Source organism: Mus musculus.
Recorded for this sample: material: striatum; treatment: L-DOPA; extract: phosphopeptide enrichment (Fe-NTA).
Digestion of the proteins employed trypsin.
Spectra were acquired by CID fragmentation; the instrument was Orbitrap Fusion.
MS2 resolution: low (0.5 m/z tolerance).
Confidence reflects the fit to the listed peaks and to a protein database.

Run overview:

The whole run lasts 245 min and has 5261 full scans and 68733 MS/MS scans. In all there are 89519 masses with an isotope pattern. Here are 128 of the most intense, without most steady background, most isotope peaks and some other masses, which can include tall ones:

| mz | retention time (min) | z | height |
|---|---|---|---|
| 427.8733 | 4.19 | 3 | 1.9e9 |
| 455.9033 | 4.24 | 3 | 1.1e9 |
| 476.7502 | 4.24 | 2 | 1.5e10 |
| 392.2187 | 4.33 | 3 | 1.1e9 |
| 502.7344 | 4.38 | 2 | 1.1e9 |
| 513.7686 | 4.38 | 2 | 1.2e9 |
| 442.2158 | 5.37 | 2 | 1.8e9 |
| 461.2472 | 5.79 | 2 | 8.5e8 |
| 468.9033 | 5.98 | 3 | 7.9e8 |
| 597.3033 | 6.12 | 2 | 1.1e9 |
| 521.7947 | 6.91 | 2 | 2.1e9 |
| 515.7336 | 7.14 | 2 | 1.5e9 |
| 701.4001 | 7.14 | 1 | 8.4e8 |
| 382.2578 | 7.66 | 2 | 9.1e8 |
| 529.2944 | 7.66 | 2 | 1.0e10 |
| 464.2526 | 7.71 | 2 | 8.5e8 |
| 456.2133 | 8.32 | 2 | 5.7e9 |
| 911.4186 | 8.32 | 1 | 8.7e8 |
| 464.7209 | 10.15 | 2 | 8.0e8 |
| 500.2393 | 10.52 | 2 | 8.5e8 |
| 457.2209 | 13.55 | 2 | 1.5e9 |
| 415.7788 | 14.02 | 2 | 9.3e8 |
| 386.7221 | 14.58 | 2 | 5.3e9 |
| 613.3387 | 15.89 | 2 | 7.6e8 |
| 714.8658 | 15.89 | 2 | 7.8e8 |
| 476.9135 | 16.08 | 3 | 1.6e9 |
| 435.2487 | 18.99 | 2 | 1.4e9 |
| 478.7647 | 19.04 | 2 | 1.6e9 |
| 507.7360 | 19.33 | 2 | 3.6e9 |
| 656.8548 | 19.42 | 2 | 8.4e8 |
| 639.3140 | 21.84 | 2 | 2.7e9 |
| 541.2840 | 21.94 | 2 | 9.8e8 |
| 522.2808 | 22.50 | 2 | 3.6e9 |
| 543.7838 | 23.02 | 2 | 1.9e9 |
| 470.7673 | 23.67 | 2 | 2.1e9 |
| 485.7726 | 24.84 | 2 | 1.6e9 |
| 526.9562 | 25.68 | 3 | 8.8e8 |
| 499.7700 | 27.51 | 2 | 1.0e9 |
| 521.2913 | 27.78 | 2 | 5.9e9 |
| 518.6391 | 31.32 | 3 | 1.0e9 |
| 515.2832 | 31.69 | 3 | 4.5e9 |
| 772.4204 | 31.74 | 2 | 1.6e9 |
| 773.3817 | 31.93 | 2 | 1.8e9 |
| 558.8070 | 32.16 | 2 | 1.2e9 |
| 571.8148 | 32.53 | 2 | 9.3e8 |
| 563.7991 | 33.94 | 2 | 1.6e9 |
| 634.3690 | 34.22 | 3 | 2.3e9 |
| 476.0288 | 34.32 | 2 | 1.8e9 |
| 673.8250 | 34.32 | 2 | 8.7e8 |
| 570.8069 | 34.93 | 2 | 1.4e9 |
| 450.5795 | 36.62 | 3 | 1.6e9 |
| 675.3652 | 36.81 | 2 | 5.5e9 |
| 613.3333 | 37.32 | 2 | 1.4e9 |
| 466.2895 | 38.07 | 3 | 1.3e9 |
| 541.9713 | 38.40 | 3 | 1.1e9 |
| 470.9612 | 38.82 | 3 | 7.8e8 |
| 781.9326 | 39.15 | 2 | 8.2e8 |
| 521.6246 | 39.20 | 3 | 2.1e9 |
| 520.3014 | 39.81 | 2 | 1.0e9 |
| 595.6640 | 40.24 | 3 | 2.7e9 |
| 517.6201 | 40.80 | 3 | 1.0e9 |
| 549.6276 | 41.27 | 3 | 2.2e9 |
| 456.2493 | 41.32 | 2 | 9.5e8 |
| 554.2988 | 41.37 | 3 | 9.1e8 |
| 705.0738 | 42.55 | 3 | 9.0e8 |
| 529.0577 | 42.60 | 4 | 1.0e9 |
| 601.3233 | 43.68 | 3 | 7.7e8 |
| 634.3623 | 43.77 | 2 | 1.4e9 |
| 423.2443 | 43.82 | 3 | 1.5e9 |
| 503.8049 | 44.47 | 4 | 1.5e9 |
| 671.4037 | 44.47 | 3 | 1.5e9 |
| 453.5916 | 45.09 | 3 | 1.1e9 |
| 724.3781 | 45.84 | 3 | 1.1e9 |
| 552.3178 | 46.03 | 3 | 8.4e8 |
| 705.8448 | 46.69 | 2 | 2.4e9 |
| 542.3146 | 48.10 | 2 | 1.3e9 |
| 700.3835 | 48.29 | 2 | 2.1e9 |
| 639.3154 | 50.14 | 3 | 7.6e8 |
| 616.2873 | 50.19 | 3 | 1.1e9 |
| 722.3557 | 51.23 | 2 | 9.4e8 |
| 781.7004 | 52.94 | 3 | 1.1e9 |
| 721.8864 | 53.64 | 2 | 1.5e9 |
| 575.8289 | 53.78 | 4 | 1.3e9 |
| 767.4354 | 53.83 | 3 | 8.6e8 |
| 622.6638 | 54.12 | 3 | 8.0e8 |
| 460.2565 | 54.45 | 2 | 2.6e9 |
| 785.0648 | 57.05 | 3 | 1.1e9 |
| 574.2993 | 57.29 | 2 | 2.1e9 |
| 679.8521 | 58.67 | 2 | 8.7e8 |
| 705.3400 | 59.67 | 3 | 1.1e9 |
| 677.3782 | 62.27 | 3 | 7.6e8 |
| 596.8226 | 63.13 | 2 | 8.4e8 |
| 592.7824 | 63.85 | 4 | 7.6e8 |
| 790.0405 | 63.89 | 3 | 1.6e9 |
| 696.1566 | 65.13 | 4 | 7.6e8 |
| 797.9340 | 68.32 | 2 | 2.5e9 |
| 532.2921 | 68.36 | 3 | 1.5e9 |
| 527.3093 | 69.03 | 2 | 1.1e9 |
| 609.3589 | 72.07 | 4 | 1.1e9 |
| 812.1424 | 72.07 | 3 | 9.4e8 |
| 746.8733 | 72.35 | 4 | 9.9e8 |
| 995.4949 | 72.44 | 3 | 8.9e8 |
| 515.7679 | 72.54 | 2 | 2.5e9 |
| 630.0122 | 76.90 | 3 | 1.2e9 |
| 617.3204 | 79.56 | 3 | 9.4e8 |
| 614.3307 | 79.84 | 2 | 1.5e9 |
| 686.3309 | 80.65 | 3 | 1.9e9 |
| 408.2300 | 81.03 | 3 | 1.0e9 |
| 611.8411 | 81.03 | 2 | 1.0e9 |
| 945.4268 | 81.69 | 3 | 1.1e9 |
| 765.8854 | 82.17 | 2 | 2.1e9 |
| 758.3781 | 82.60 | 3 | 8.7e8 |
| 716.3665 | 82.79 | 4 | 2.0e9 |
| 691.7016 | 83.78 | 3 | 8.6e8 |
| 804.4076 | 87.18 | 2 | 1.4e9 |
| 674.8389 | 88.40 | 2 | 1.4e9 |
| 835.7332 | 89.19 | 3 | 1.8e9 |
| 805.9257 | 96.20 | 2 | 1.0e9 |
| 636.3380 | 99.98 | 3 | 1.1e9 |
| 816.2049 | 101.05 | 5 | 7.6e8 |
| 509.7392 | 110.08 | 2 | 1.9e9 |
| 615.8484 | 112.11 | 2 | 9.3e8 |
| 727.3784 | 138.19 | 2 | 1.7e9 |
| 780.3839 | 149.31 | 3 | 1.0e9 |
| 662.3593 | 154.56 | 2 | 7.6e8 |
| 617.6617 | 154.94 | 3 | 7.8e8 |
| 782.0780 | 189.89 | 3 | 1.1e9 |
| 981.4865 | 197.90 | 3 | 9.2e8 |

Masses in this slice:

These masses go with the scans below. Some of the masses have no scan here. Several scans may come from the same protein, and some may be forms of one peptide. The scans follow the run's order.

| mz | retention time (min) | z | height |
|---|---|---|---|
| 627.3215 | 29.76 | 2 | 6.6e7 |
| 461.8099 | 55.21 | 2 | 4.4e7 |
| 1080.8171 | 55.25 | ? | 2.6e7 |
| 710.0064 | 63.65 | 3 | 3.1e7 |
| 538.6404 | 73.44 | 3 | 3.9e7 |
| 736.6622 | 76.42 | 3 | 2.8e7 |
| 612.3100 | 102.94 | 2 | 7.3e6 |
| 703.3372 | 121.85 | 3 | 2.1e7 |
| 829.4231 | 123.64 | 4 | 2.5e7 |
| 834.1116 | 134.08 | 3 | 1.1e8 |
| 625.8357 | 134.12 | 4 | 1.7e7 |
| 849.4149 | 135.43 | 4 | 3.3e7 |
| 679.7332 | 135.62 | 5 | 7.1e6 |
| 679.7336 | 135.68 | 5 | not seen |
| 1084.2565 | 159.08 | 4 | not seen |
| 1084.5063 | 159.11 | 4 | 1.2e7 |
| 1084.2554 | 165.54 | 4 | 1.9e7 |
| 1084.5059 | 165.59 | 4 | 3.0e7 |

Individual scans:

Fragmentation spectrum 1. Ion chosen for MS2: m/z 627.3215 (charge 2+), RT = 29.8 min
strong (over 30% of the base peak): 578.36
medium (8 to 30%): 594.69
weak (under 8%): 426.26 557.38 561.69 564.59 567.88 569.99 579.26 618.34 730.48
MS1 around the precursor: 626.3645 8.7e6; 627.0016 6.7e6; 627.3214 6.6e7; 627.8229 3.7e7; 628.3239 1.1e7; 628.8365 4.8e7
Proposed peptide: [TMT6plex]-RQFS[Phospho]PGPR
Confidence: weak
Other contenders: none
Peak assignments:
426.26 y4
730.48 b4-H3PO4
578.36 p-H3PO4^2
618.34 p-H2O^2

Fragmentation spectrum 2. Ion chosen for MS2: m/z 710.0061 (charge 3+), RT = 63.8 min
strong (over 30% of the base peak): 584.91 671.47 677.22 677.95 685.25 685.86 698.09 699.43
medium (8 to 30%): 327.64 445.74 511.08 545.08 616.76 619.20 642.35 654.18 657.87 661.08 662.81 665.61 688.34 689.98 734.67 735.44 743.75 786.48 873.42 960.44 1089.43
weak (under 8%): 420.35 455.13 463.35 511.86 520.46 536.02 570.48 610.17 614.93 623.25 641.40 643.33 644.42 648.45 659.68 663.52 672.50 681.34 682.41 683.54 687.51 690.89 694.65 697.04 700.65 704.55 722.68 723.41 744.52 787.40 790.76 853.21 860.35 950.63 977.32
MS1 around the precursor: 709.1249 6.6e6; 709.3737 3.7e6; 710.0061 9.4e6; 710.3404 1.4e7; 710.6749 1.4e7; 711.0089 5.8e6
Proposed peptide: [TMT6plex]-RAS[Phospho]QSSLESSSGPPC[Carbamidomethyl]IR
Confidence: weak
Other contenders: [TMT6plex]-RASQS[Phospho]SLESSSGPPC[Carbamidomethyl]IR (very weak); [TMT6plex]-RASQSS[Phospho]LESSSGPPC[Carbamidomethyl]IR (very weak)
The peaks do not settle the modification site.
Peak assignments for the first candidate:
642.35 y5
699.43 y6
786.48 y7
873.42 y8
960.44 y9
1089.43 y10
420.35 b5^2
584.91 b8^2
681.34 y6-H2O
327.64 b4-H3PO4^2
536.02 b8-H3PO4^2
619.20 b9-H2O^2
662.81 b10-H2O^2
677.22 p-H3PO4^3
643.33 y5 13C

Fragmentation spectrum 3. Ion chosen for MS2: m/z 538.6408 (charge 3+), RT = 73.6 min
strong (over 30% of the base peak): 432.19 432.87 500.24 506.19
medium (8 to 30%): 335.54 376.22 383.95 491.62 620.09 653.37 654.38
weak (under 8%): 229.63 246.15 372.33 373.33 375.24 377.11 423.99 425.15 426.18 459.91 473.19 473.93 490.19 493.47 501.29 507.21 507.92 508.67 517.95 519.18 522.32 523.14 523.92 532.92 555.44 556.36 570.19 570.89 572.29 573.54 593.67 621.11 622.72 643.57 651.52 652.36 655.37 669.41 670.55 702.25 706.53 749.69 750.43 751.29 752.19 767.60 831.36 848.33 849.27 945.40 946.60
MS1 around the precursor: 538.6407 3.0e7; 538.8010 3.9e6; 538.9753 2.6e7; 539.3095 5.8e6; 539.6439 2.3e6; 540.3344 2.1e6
Proposed peptide: [TMT6plex]-AAPTT[Phospho]PPPPVK[TMT6plex]
Confidence: strong
Other contenders: [TMT6plex]-AAPT[Phospho]TPPPPVK[TMT6plex] (very weak)
The peaks do not settle the modification site.
Peak assignments for the first candidate:
376.22 y1
572.29 y3
669.41 y4
335.54 y4^2
383.95 y5^2
432.19 y6^2
751.29 b5
848.33 b6
945.40 b7
620.09 b10^2
946.60 y7-H3PO4
473.93 y7-H3PO4^2
653.37 b5-H3PO4
750.43 b6-H3PO4
570.89 b10-H3PO4^2
506.19 p-H3PO4^3
654.38 b5-H3PO4 13C
752.19 b5 13C

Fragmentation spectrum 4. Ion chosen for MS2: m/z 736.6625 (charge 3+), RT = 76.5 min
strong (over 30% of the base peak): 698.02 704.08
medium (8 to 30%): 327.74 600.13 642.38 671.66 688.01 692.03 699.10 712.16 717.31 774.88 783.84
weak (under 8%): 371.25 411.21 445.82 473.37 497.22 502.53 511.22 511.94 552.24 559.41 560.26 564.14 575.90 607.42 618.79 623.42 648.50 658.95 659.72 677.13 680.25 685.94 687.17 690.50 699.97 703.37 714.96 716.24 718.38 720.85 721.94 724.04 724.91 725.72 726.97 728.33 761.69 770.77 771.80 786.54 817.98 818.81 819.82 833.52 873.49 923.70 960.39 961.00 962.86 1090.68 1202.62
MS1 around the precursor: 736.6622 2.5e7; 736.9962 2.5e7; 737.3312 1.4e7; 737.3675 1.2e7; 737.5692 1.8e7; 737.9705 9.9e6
Proposed peptide: [TMT6plex]-RAS[Phospho]QSS[Phospho]LESSSGPPC[Carbamidomethyl]IR
Confidence: weak
Other contenders: [TMT6plex]-RAS[Phospho]QS[Phospho]SLESSSGPPC[Carbamidomethyl]IR (weak); [TMT6plex]-RASQS[Phospho]S[Phospho]LESSSGPPC[Carbamidomethyl]IR (very weak)
The peaks do not settle the modification site.
Peak assignments for the first candidate:
642.38 y5
873.49 y8
960.39 y9
1202.62 y11
712.16 b10^2
961.00 b15^2
327.74 b4-H3PO4^2
371.25 b5-H3PO4^2
511.22 b7-H3PO4^2
575.90 b8-H3PO4^2
774.88 b12-H2O^2
704.08 p-H3PO4^3

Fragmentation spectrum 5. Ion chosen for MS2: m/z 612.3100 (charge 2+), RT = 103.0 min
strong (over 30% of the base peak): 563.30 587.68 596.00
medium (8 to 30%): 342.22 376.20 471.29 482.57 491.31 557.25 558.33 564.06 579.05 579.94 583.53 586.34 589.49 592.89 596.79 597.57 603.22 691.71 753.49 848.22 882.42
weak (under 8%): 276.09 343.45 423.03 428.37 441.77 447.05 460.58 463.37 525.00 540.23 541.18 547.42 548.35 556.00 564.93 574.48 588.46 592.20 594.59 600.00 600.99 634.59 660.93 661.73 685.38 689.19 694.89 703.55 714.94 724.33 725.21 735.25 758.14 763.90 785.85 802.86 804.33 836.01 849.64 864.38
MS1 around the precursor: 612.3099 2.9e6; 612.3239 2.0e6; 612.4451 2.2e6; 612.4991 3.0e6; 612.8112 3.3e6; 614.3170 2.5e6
Proposed peptide: [Acetyl]-AEVES[Phospho]PLK[TMT6plex]
Confidence: very strong
Other contenders: none
Peak assignments:
376.20 y1
586.34 y3
753.49 y4
882.42 y5
491.31 y6^2
342.22 b3
735.25 b6
848.22 b7
864.38 y5-H2O
540.23 b5-H3PO4
471.29 b4 or y2-H2O
563.30 p-H3PO4^2
603.22 p-H2O^2
541.18 b5-H3PO4 13C

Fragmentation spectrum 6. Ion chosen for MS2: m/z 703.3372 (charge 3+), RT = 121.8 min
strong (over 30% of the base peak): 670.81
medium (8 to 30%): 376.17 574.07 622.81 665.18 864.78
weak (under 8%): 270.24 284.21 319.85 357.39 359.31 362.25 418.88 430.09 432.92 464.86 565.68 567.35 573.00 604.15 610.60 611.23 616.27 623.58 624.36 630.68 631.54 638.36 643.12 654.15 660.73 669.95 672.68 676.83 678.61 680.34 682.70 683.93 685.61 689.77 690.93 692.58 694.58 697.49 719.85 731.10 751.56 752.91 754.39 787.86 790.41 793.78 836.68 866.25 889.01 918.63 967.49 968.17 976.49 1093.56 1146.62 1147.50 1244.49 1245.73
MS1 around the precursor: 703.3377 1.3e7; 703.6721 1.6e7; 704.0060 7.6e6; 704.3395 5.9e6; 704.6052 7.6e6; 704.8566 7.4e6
Proposed peptide: [TMT6plex]-EAHAILPMQFHS[Phospho]FDR
Confidence: very strong
Other contenders: none
Peak assignments:
1244.49 y9
622.81 y9^2
430.09 b2
284.21 b3^2
638.36 b4
319.85 b4^2
751.56 b5
376.17 b5^2
864.78 b6
432.92 b6^2
752.91 b11^2
967.49 b14^2
1146.62 y9-H3PO4
630.68 y10-H3PO4^2
574.07 y9-H3PO4^2 or y8^2
670.81 p-H3PO4^3
697.49 p-H2O^3

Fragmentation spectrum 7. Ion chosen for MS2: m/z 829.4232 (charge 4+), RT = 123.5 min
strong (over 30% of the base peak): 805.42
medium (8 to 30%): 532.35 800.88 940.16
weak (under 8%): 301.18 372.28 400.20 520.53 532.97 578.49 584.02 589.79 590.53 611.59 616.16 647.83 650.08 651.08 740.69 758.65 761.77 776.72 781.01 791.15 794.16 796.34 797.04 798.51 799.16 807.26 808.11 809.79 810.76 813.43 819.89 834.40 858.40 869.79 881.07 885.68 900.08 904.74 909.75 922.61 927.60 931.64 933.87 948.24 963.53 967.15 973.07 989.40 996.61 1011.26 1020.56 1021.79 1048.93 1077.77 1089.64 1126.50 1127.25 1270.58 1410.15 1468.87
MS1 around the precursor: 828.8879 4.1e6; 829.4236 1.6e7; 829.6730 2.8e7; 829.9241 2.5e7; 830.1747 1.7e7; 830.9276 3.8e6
Proposed peptide: [TMT6plex]-AVPNVDAGSIISDTERS[Phospho]DDGK[TMT6plex]ESGK[TMT6plex]
Confidence: weak
Other contenders: [TMT6plex]-AVPNVDAGSIISDT[Phospho]ERSDDGK[TMT6plex]ESGK[TMT6plex] (very weak); [TMT6plex]-AVPNVDAGSIIS[Phospho]DTERSDDGK[TMT6plex]ESGK[TMT6plex] (very weak); [TMT6plex]-AVPNVDAGS[Phospho]IISDTERSDDGK[TMT6plex]ESGK[TMT6plex] (very weak)
The peaks do not settle the modification site.
Peak assignments for the first candidate:
532.35 y6^2
589.79 y7^2
301.18 b1
400.20 b2
1468.87 b13
1126.50 b19^2
1077.77 b19-H3PO4^2
900.08 b22-H3PO4^3
940.16 y22^3 or y23-H3PO4^3
805.42 p-H3PO4^4

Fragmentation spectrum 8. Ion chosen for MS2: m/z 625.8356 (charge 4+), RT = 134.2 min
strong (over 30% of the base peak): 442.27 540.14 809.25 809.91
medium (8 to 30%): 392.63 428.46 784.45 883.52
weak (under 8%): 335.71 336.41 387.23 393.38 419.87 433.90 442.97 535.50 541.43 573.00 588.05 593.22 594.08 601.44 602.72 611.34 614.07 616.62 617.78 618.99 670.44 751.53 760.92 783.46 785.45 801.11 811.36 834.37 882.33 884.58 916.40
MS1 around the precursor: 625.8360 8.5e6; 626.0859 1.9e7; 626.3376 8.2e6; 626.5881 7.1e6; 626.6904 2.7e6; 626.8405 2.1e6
Proposed peptide: [TMT6plex]-TPLENVPGNLS[Phospho]PIK[TMT6plex]DPDR
Confidence: very strong
Other contenders: none
Peak assignments:
809.91 y12^2
540.14 y12^3
611.34 y14^3
428.46 b2
541.43 b3
670.44 b4
335.71 b4^2
784.45 b5
392.63 b5^2
883.52 b6
442.27 b6^2
785.45 b5 13C
884.58 b6 13C

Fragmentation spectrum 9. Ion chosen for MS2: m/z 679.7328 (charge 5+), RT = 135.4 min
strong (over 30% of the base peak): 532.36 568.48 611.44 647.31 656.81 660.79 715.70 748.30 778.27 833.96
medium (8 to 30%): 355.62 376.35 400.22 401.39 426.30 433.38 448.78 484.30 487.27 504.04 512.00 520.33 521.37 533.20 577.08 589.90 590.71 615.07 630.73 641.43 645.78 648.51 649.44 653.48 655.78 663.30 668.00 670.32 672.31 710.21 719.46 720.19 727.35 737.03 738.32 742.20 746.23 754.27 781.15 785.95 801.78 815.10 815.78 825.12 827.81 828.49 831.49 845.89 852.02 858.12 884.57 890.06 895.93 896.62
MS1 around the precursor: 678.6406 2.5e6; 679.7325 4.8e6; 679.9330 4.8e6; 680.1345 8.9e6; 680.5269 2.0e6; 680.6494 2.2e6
Proposed peptide: [TMT6plex]-AVPNVDAGS[Phospho]IISDTERS[Phospho]DDGK[TMT6plex]ESGK[TMT6plex]
Confidence: very weak
Other contenders: [TMT6plex]-AVPNVDAGS[Phospho]IIS[Phospho]DTERSDDGK[TMT6plex]ESGK[TMT6plex] (very weak); [TMT6plex]-AVPNVDAGSIIS[Phospho]DTERS[Phospho]DDGK[TMT6plex]ESGK[TMT6plex] (very weak); [TMT6plex]-AVPNVDAGS[Phospho]IISDT[Phospho]ERSDDGK[TMT6plex]ESGK[TMT6plex] (very weak)
The peaks do not settle the modification site.
Peak assignments for the first candidate:
376.35 y1
433.38 y2
520.33 y3
649.44 y4
532.36 y6^2
833.96 y18^3
400.22 b2
611.44 b4
896.62 b7
401.39 b2 13C

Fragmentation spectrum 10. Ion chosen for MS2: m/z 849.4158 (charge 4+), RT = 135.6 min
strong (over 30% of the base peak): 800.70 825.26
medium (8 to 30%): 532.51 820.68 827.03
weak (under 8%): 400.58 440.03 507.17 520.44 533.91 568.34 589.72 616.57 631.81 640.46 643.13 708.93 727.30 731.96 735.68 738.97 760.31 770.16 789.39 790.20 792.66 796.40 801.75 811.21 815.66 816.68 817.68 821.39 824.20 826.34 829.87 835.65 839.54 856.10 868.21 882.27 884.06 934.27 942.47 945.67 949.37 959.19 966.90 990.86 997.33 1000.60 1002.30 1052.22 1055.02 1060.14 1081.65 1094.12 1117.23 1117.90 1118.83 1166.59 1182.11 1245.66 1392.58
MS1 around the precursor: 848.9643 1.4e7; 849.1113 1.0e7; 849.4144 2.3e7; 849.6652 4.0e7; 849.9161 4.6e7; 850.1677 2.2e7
Proposed peptide: [TMT6plex]-AVPNVDAGS[Phospho]IIS[Phospho]DTERSDDGK[TMT6plex]ESGK[TMT6plex]
Confidence: weak
Other contenders: [TMT6plex]-AVPNVDAGS[Phospho]IISDTERS[Phospho]DDGK[TMT6plex]ESGK[TMT6plex] (very weak); [TMT6plex]-AVPNVDAGS[Phospho]IISDT[Phospho]ERSDDGK[TMT6plex]ESGK[TMT6plex] (very weak)
The peaks do not settle the modification site.
Peak assignments for the first candidate:
532.51 y6^2
884.06 y12^2
816.68 b14-H3PO4^2
1060.14 b18-H3PO4^2
825.26 p-H3PO4^4

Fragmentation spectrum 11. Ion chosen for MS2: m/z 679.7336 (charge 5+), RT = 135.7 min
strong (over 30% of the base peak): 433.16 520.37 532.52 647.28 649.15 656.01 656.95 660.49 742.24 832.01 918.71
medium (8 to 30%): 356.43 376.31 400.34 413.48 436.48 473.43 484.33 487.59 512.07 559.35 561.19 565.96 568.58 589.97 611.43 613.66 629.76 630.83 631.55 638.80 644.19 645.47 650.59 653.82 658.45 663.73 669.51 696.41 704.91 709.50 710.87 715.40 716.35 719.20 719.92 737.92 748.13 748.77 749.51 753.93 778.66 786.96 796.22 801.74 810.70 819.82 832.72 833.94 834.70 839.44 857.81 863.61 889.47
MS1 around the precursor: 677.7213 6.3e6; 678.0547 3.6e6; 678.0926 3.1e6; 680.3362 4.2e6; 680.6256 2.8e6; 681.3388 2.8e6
Proposed peptide: [TMT6plex]-AVPNVDAGS[Phospho]IISDTERS[Phospho]DDGK[TMT6plex]ESGK[TMT6plex]
Confidence: very weak
Other contenders: [TMT6plex]-AVPNVDAGS[Phospho]IIS[Phospho]DTERSDDGK[TMT6plex]ESGK[TMT6plex] (very weak); [TMT6plex]-AVPNVDAGS[Phospho]IISDT[Phospho]ERSDDGK[TMT6plex]ESGK[TMT6plex] (very weak); [TMT6plex]-AVPNVDAGSIIS[Phospho]DTERS[Phospho]DDGK[TMT6plex]ESGK[TMT6plex] (very weak)
The peaks do not settle the modification site.
Peak assignments for the first candidate:
376.31 y1
433.16 y2
520.37 y3
532.52 y6^2
400.34 b2
611.43 b4
660.49 p-H3PO4^5

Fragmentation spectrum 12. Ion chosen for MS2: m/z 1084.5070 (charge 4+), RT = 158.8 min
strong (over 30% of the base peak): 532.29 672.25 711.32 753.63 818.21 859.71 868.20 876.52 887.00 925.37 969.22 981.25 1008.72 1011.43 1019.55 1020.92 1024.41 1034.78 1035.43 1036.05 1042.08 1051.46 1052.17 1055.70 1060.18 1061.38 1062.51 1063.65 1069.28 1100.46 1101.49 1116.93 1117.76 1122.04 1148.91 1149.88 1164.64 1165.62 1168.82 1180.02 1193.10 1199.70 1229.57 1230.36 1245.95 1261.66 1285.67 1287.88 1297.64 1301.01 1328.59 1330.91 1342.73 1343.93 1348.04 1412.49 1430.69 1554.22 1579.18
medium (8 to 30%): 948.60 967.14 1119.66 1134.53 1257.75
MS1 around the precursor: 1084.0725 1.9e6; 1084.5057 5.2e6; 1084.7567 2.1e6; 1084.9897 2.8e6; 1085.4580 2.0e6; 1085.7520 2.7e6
Proposed peptide: [TMT6plex]-APSPEPPTEEVAAETNSTPDDLEAQDALS[Phospho]PETTEEK[TMT6plex] via the M+1 peak
Confidence: very weak
Other contenders: [TMT6plex]-APSPEPPTEEVAAETNST[Phospho]PDDLEAQDALSPETTEEK[TMT6plex] via the M+1 peak (very weak)
The peaks do not settle the modification site.
Peak assignments for the first candidate:
1229.57 y8
1342.73 y9
1148.91 y18^2
1199.70 y19^2
711.32 b5
1019.55 b18^2
948.60 y6-NH3
1430.69 y11-H3PO4
1134.53 b31-H3PO4^3
1060.18 p-H3PO4^4
1343.93 y9 13C

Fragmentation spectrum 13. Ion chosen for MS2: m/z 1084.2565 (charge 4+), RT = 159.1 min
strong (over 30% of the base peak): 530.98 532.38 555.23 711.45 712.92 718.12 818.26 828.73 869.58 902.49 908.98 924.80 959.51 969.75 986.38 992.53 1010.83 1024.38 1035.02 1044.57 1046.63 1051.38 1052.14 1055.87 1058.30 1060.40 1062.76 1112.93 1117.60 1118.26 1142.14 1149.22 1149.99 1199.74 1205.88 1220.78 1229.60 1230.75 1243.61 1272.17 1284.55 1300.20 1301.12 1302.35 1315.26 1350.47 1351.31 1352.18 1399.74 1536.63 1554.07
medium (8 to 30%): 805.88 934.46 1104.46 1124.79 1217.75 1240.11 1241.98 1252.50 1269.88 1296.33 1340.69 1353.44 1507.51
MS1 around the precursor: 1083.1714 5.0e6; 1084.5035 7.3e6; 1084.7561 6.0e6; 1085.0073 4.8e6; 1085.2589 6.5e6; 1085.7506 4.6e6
Proposed peptide: [TMT6plex]-APSPEPPTEEVAAETNSTPDDLEAQDALS[Phospho]PETTEEK[TMT6plex]
Confidence: very weak
Other contenders: [TMT6plex]-APSPEPPTEEVAAETNST[Phospho]PDDLEAQDALSPETTEEK[TMT6plex] (very weak); [TMT6plex]-APSPEPPTEEVAAETNSTPDDLEAQDALSPETT[Phospho]EEK[TMT6plex] (very weak); [TMT6plex]-APSPEPPTEEVAAETNSTPDDLEAQDALSPET[Phospho]TEEK[TMT6plex] (very weak)
The peaks do not settle the modification site.
Peak assignments for the first candidate:
1062.76 y7
1229.60 y8
1149.22 y18^2
1199.74 y19^2
1300.20 y21^2
1350.47 y22^2
711.45 b5
1230.75 y8 13C

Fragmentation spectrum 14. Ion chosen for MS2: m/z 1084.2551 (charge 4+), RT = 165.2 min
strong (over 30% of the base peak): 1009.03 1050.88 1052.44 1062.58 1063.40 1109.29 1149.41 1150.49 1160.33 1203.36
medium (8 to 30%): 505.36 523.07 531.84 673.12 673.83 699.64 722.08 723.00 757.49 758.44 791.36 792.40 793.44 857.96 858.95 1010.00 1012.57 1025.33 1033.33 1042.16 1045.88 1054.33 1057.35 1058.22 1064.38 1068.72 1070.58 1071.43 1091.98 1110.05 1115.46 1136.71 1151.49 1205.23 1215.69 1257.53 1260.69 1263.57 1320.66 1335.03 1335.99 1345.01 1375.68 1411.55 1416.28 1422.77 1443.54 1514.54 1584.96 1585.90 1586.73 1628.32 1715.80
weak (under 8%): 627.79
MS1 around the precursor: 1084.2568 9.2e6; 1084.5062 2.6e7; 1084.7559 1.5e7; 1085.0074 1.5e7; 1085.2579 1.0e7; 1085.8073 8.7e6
Proposed peptide: [TMT6plex]-APS[Phospho]PEPPTEEVAAETNSTPDDLEAQDALSPETTEEK[TMT6plex]
Confidence: strong
Other contenders: none
Peak assignments:
505.36 y2
1062.58 y7
531.84 y7^2
1149.41 y8
1109.29 y18^2
1203.36 y20^2
791.36 b5
1215.69 b9
1514.54 b12
1585.90 b13
1009.03 b17^2
1443.54 b11 or b25^2
792.40 b5 13C
1063.40 y7 13C
1586.73 b13 13C

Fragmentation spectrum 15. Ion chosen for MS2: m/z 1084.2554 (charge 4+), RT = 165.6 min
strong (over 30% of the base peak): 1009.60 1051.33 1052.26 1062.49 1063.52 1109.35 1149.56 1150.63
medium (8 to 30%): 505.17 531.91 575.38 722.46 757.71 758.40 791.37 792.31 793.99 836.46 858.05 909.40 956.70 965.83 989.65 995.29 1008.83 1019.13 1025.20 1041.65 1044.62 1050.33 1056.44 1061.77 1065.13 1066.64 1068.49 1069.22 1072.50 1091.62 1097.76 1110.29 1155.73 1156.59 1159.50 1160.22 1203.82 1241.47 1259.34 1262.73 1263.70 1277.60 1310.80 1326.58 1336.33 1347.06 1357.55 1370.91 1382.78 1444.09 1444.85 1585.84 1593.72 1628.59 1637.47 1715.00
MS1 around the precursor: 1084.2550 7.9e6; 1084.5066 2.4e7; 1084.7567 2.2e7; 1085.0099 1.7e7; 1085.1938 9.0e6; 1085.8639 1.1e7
Same precursor as scan 14 and at about the same time. Recurring here: scan 14's b5, b13, y2, y7, y7^2, y8 and y18^2.
Proposed peptide: [TMT6plex]-APS[Phospho]PEPPTEEVAAETNSTPDDLEAQDALSPETTEEK[TMT6plex]
Confidence: strong
Other contenders: none
Peak assignments:
505.17 y2
836.46 y5
1062.49 y7
531.91 y7^2
1149.56 y8
575.38 y8^2
1262.73 y9
1109.35 y18^2
1159.50 y19^2
1310.80 y22^2
791.37 b5
1585.84 b13
1044.62 y7-H2O
1068.49 b8-H2O
1326.58 b10-H2O
1156.59 b20-H2O^2
1715.00 y30-H2O^2 or b14
1063.52 y7 13C
1150.63 y8 13C
1263.70 y9 13C

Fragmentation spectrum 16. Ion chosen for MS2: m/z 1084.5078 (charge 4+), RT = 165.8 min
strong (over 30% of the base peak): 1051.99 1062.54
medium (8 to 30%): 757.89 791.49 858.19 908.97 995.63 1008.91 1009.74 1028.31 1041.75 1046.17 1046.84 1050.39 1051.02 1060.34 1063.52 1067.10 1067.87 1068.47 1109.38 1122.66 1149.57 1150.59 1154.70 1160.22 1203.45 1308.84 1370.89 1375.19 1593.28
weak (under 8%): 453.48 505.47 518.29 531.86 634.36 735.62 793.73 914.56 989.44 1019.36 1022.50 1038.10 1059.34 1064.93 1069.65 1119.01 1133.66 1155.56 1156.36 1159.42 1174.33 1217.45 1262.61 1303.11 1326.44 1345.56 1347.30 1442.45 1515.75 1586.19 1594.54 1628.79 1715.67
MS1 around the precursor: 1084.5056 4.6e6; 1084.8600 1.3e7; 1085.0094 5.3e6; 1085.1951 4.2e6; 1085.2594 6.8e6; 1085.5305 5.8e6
Proposed peptide: [TMT6plex]-APS[Phospho]PEPPTEEVAAETNSTPDDLEAQDALSPETTEEK[TMT6plex] via the M+1 peak
Confidence: strong
Other contenders: none
Peak assignments:
505.47 y2
634.36 y3
1062.54 y7
531.86 y7^2
1149.57 y8
1262.61 y9
1109.38 y18^2
1159.42 y19^2
1203.45 y20^2
1375.19 y23^2
791.49 b5
757.89 b12^2
1008.91 b17^2
1593.28 b28^2
1068.47 b8-H2O
1345.56 b11-H3PO4
1050.39 b18-H2O^2
1174.33 b21-H3PO4^2
1370.89 b24-H2O^2
1063.52 y7 13C
1069.65 b8-H2O 13C
1150.59 y8 13C

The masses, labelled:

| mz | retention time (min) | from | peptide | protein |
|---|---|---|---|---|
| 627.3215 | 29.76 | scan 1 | [TMT6plex]-RQFS[Phospho]PGPR (uncertain) | Nbea, if the peptide is right |
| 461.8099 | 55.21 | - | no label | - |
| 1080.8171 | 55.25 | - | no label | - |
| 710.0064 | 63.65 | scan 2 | [TMT6plex]-RAS[Phospho]QSSLESSSGPPC[Carbamidomethyl]IR (site uncertain) | Rims1 |
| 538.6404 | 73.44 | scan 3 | [TMT6plex]-AAPTT[Phospho]PPPPVK[TMT6plex] (site uncertain) | Nckipsd |
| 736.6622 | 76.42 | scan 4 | [TMT6plex]-RAS[Phospho]QSS[Phospho]LESSSGPPC[Carbamidomethyl]IR (site uncertain) | Rims1 |
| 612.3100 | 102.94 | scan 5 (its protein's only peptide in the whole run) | [Acetyl]-AEVES[Phospho]PLK[TMT6plex] | Cog4 (rests on one peptide) |
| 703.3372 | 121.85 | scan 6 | [TMT6plex]-EAHAILPMQFHS[Phospho]FDR | Nbea |
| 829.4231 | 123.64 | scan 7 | [TMT6plex]-AVPNVDAGSIISDTERS[Phospho]DDGK[TMT6plex]ESGK[TMT6plex] (site uncertain) | Nbea |
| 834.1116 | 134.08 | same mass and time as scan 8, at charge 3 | [TMT6plex]-TPLENVPGNLS[Phospho]PIK[TMT6plex]DPDR | Nbea |
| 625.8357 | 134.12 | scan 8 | [TMT6plex]-TPLENVPGNLS[Phospho]PIK[TMT6plex]DPDR | Nbea |
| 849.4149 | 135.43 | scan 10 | [TMT6plex]-AVPNVDAGS[Phospho]IIS[Phospho]DTERSDDGK[TMT6plex]ESGK[TMT6plex] (site uncertain) | Nbea |
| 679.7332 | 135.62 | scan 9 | [TMT6plex]-AVPNVDAGS[Phospho]IISDTERS[Phospho]DDGK[TMT6plex]ESGK[TMT6plex] (site uncertain) | Nbea |
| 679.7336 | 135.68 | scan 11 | [TMT6plex]-AVPNVDAGS[Phospho]IISDTERS[Phospho]DDGK[TMT6plex]ESGK[TMT6plex] (only a guess) | Nbea, if the peptide is right |
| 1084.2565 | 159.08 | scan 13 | [TMT6plex]-APSPEPPTEEVAAETNSTPDDLEAQDALS[Phospho]PETTEEK[TMT6plex] (only a guess) | Nckipsd, if the peptide is right |
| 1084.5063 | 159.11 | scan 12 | [TMT6plex]-APSPEPPTEEVAAETNSTPDDLEAQDALS[Phospho]PETTEEK[TMT6plex] via the M+1 peak (only a guess) | Nckipsd, if the peptide is right |
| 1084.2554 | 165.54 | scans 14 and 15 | [TMT6plex]-APS[Phospho]PEPPTEEVAAETNSTPDDLEAQDALSPETTEEK[TMT6plex] | Nckipsd |
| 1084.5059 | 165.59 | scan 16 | [TMT6plex]-APS[Phospho]PEPPTEEVAAETNSTPDDLEAQDALSPETTEEK[TMT6plex] via the M+1 peak | Nckipsd |

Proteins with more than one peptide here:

- Scans 3, 14, 15 and 16: 2 peptides of NCK-interacting protein with SH3 domain (Nckipsd, Q9ESJ4). These scans cover residues 170-180 and 258-293 of its 714 residues. Scans 12 and 13 may belong here too.
- Scans 6, 7, 8, 9 and 10: 3 peptides of Neurobeachin (Nbea, Q9EPN1). These scans cover residues 1241-1265, 1509-1526 and 1765-1779 of its 2936 residues. Scans 1 and 11 may belong here too.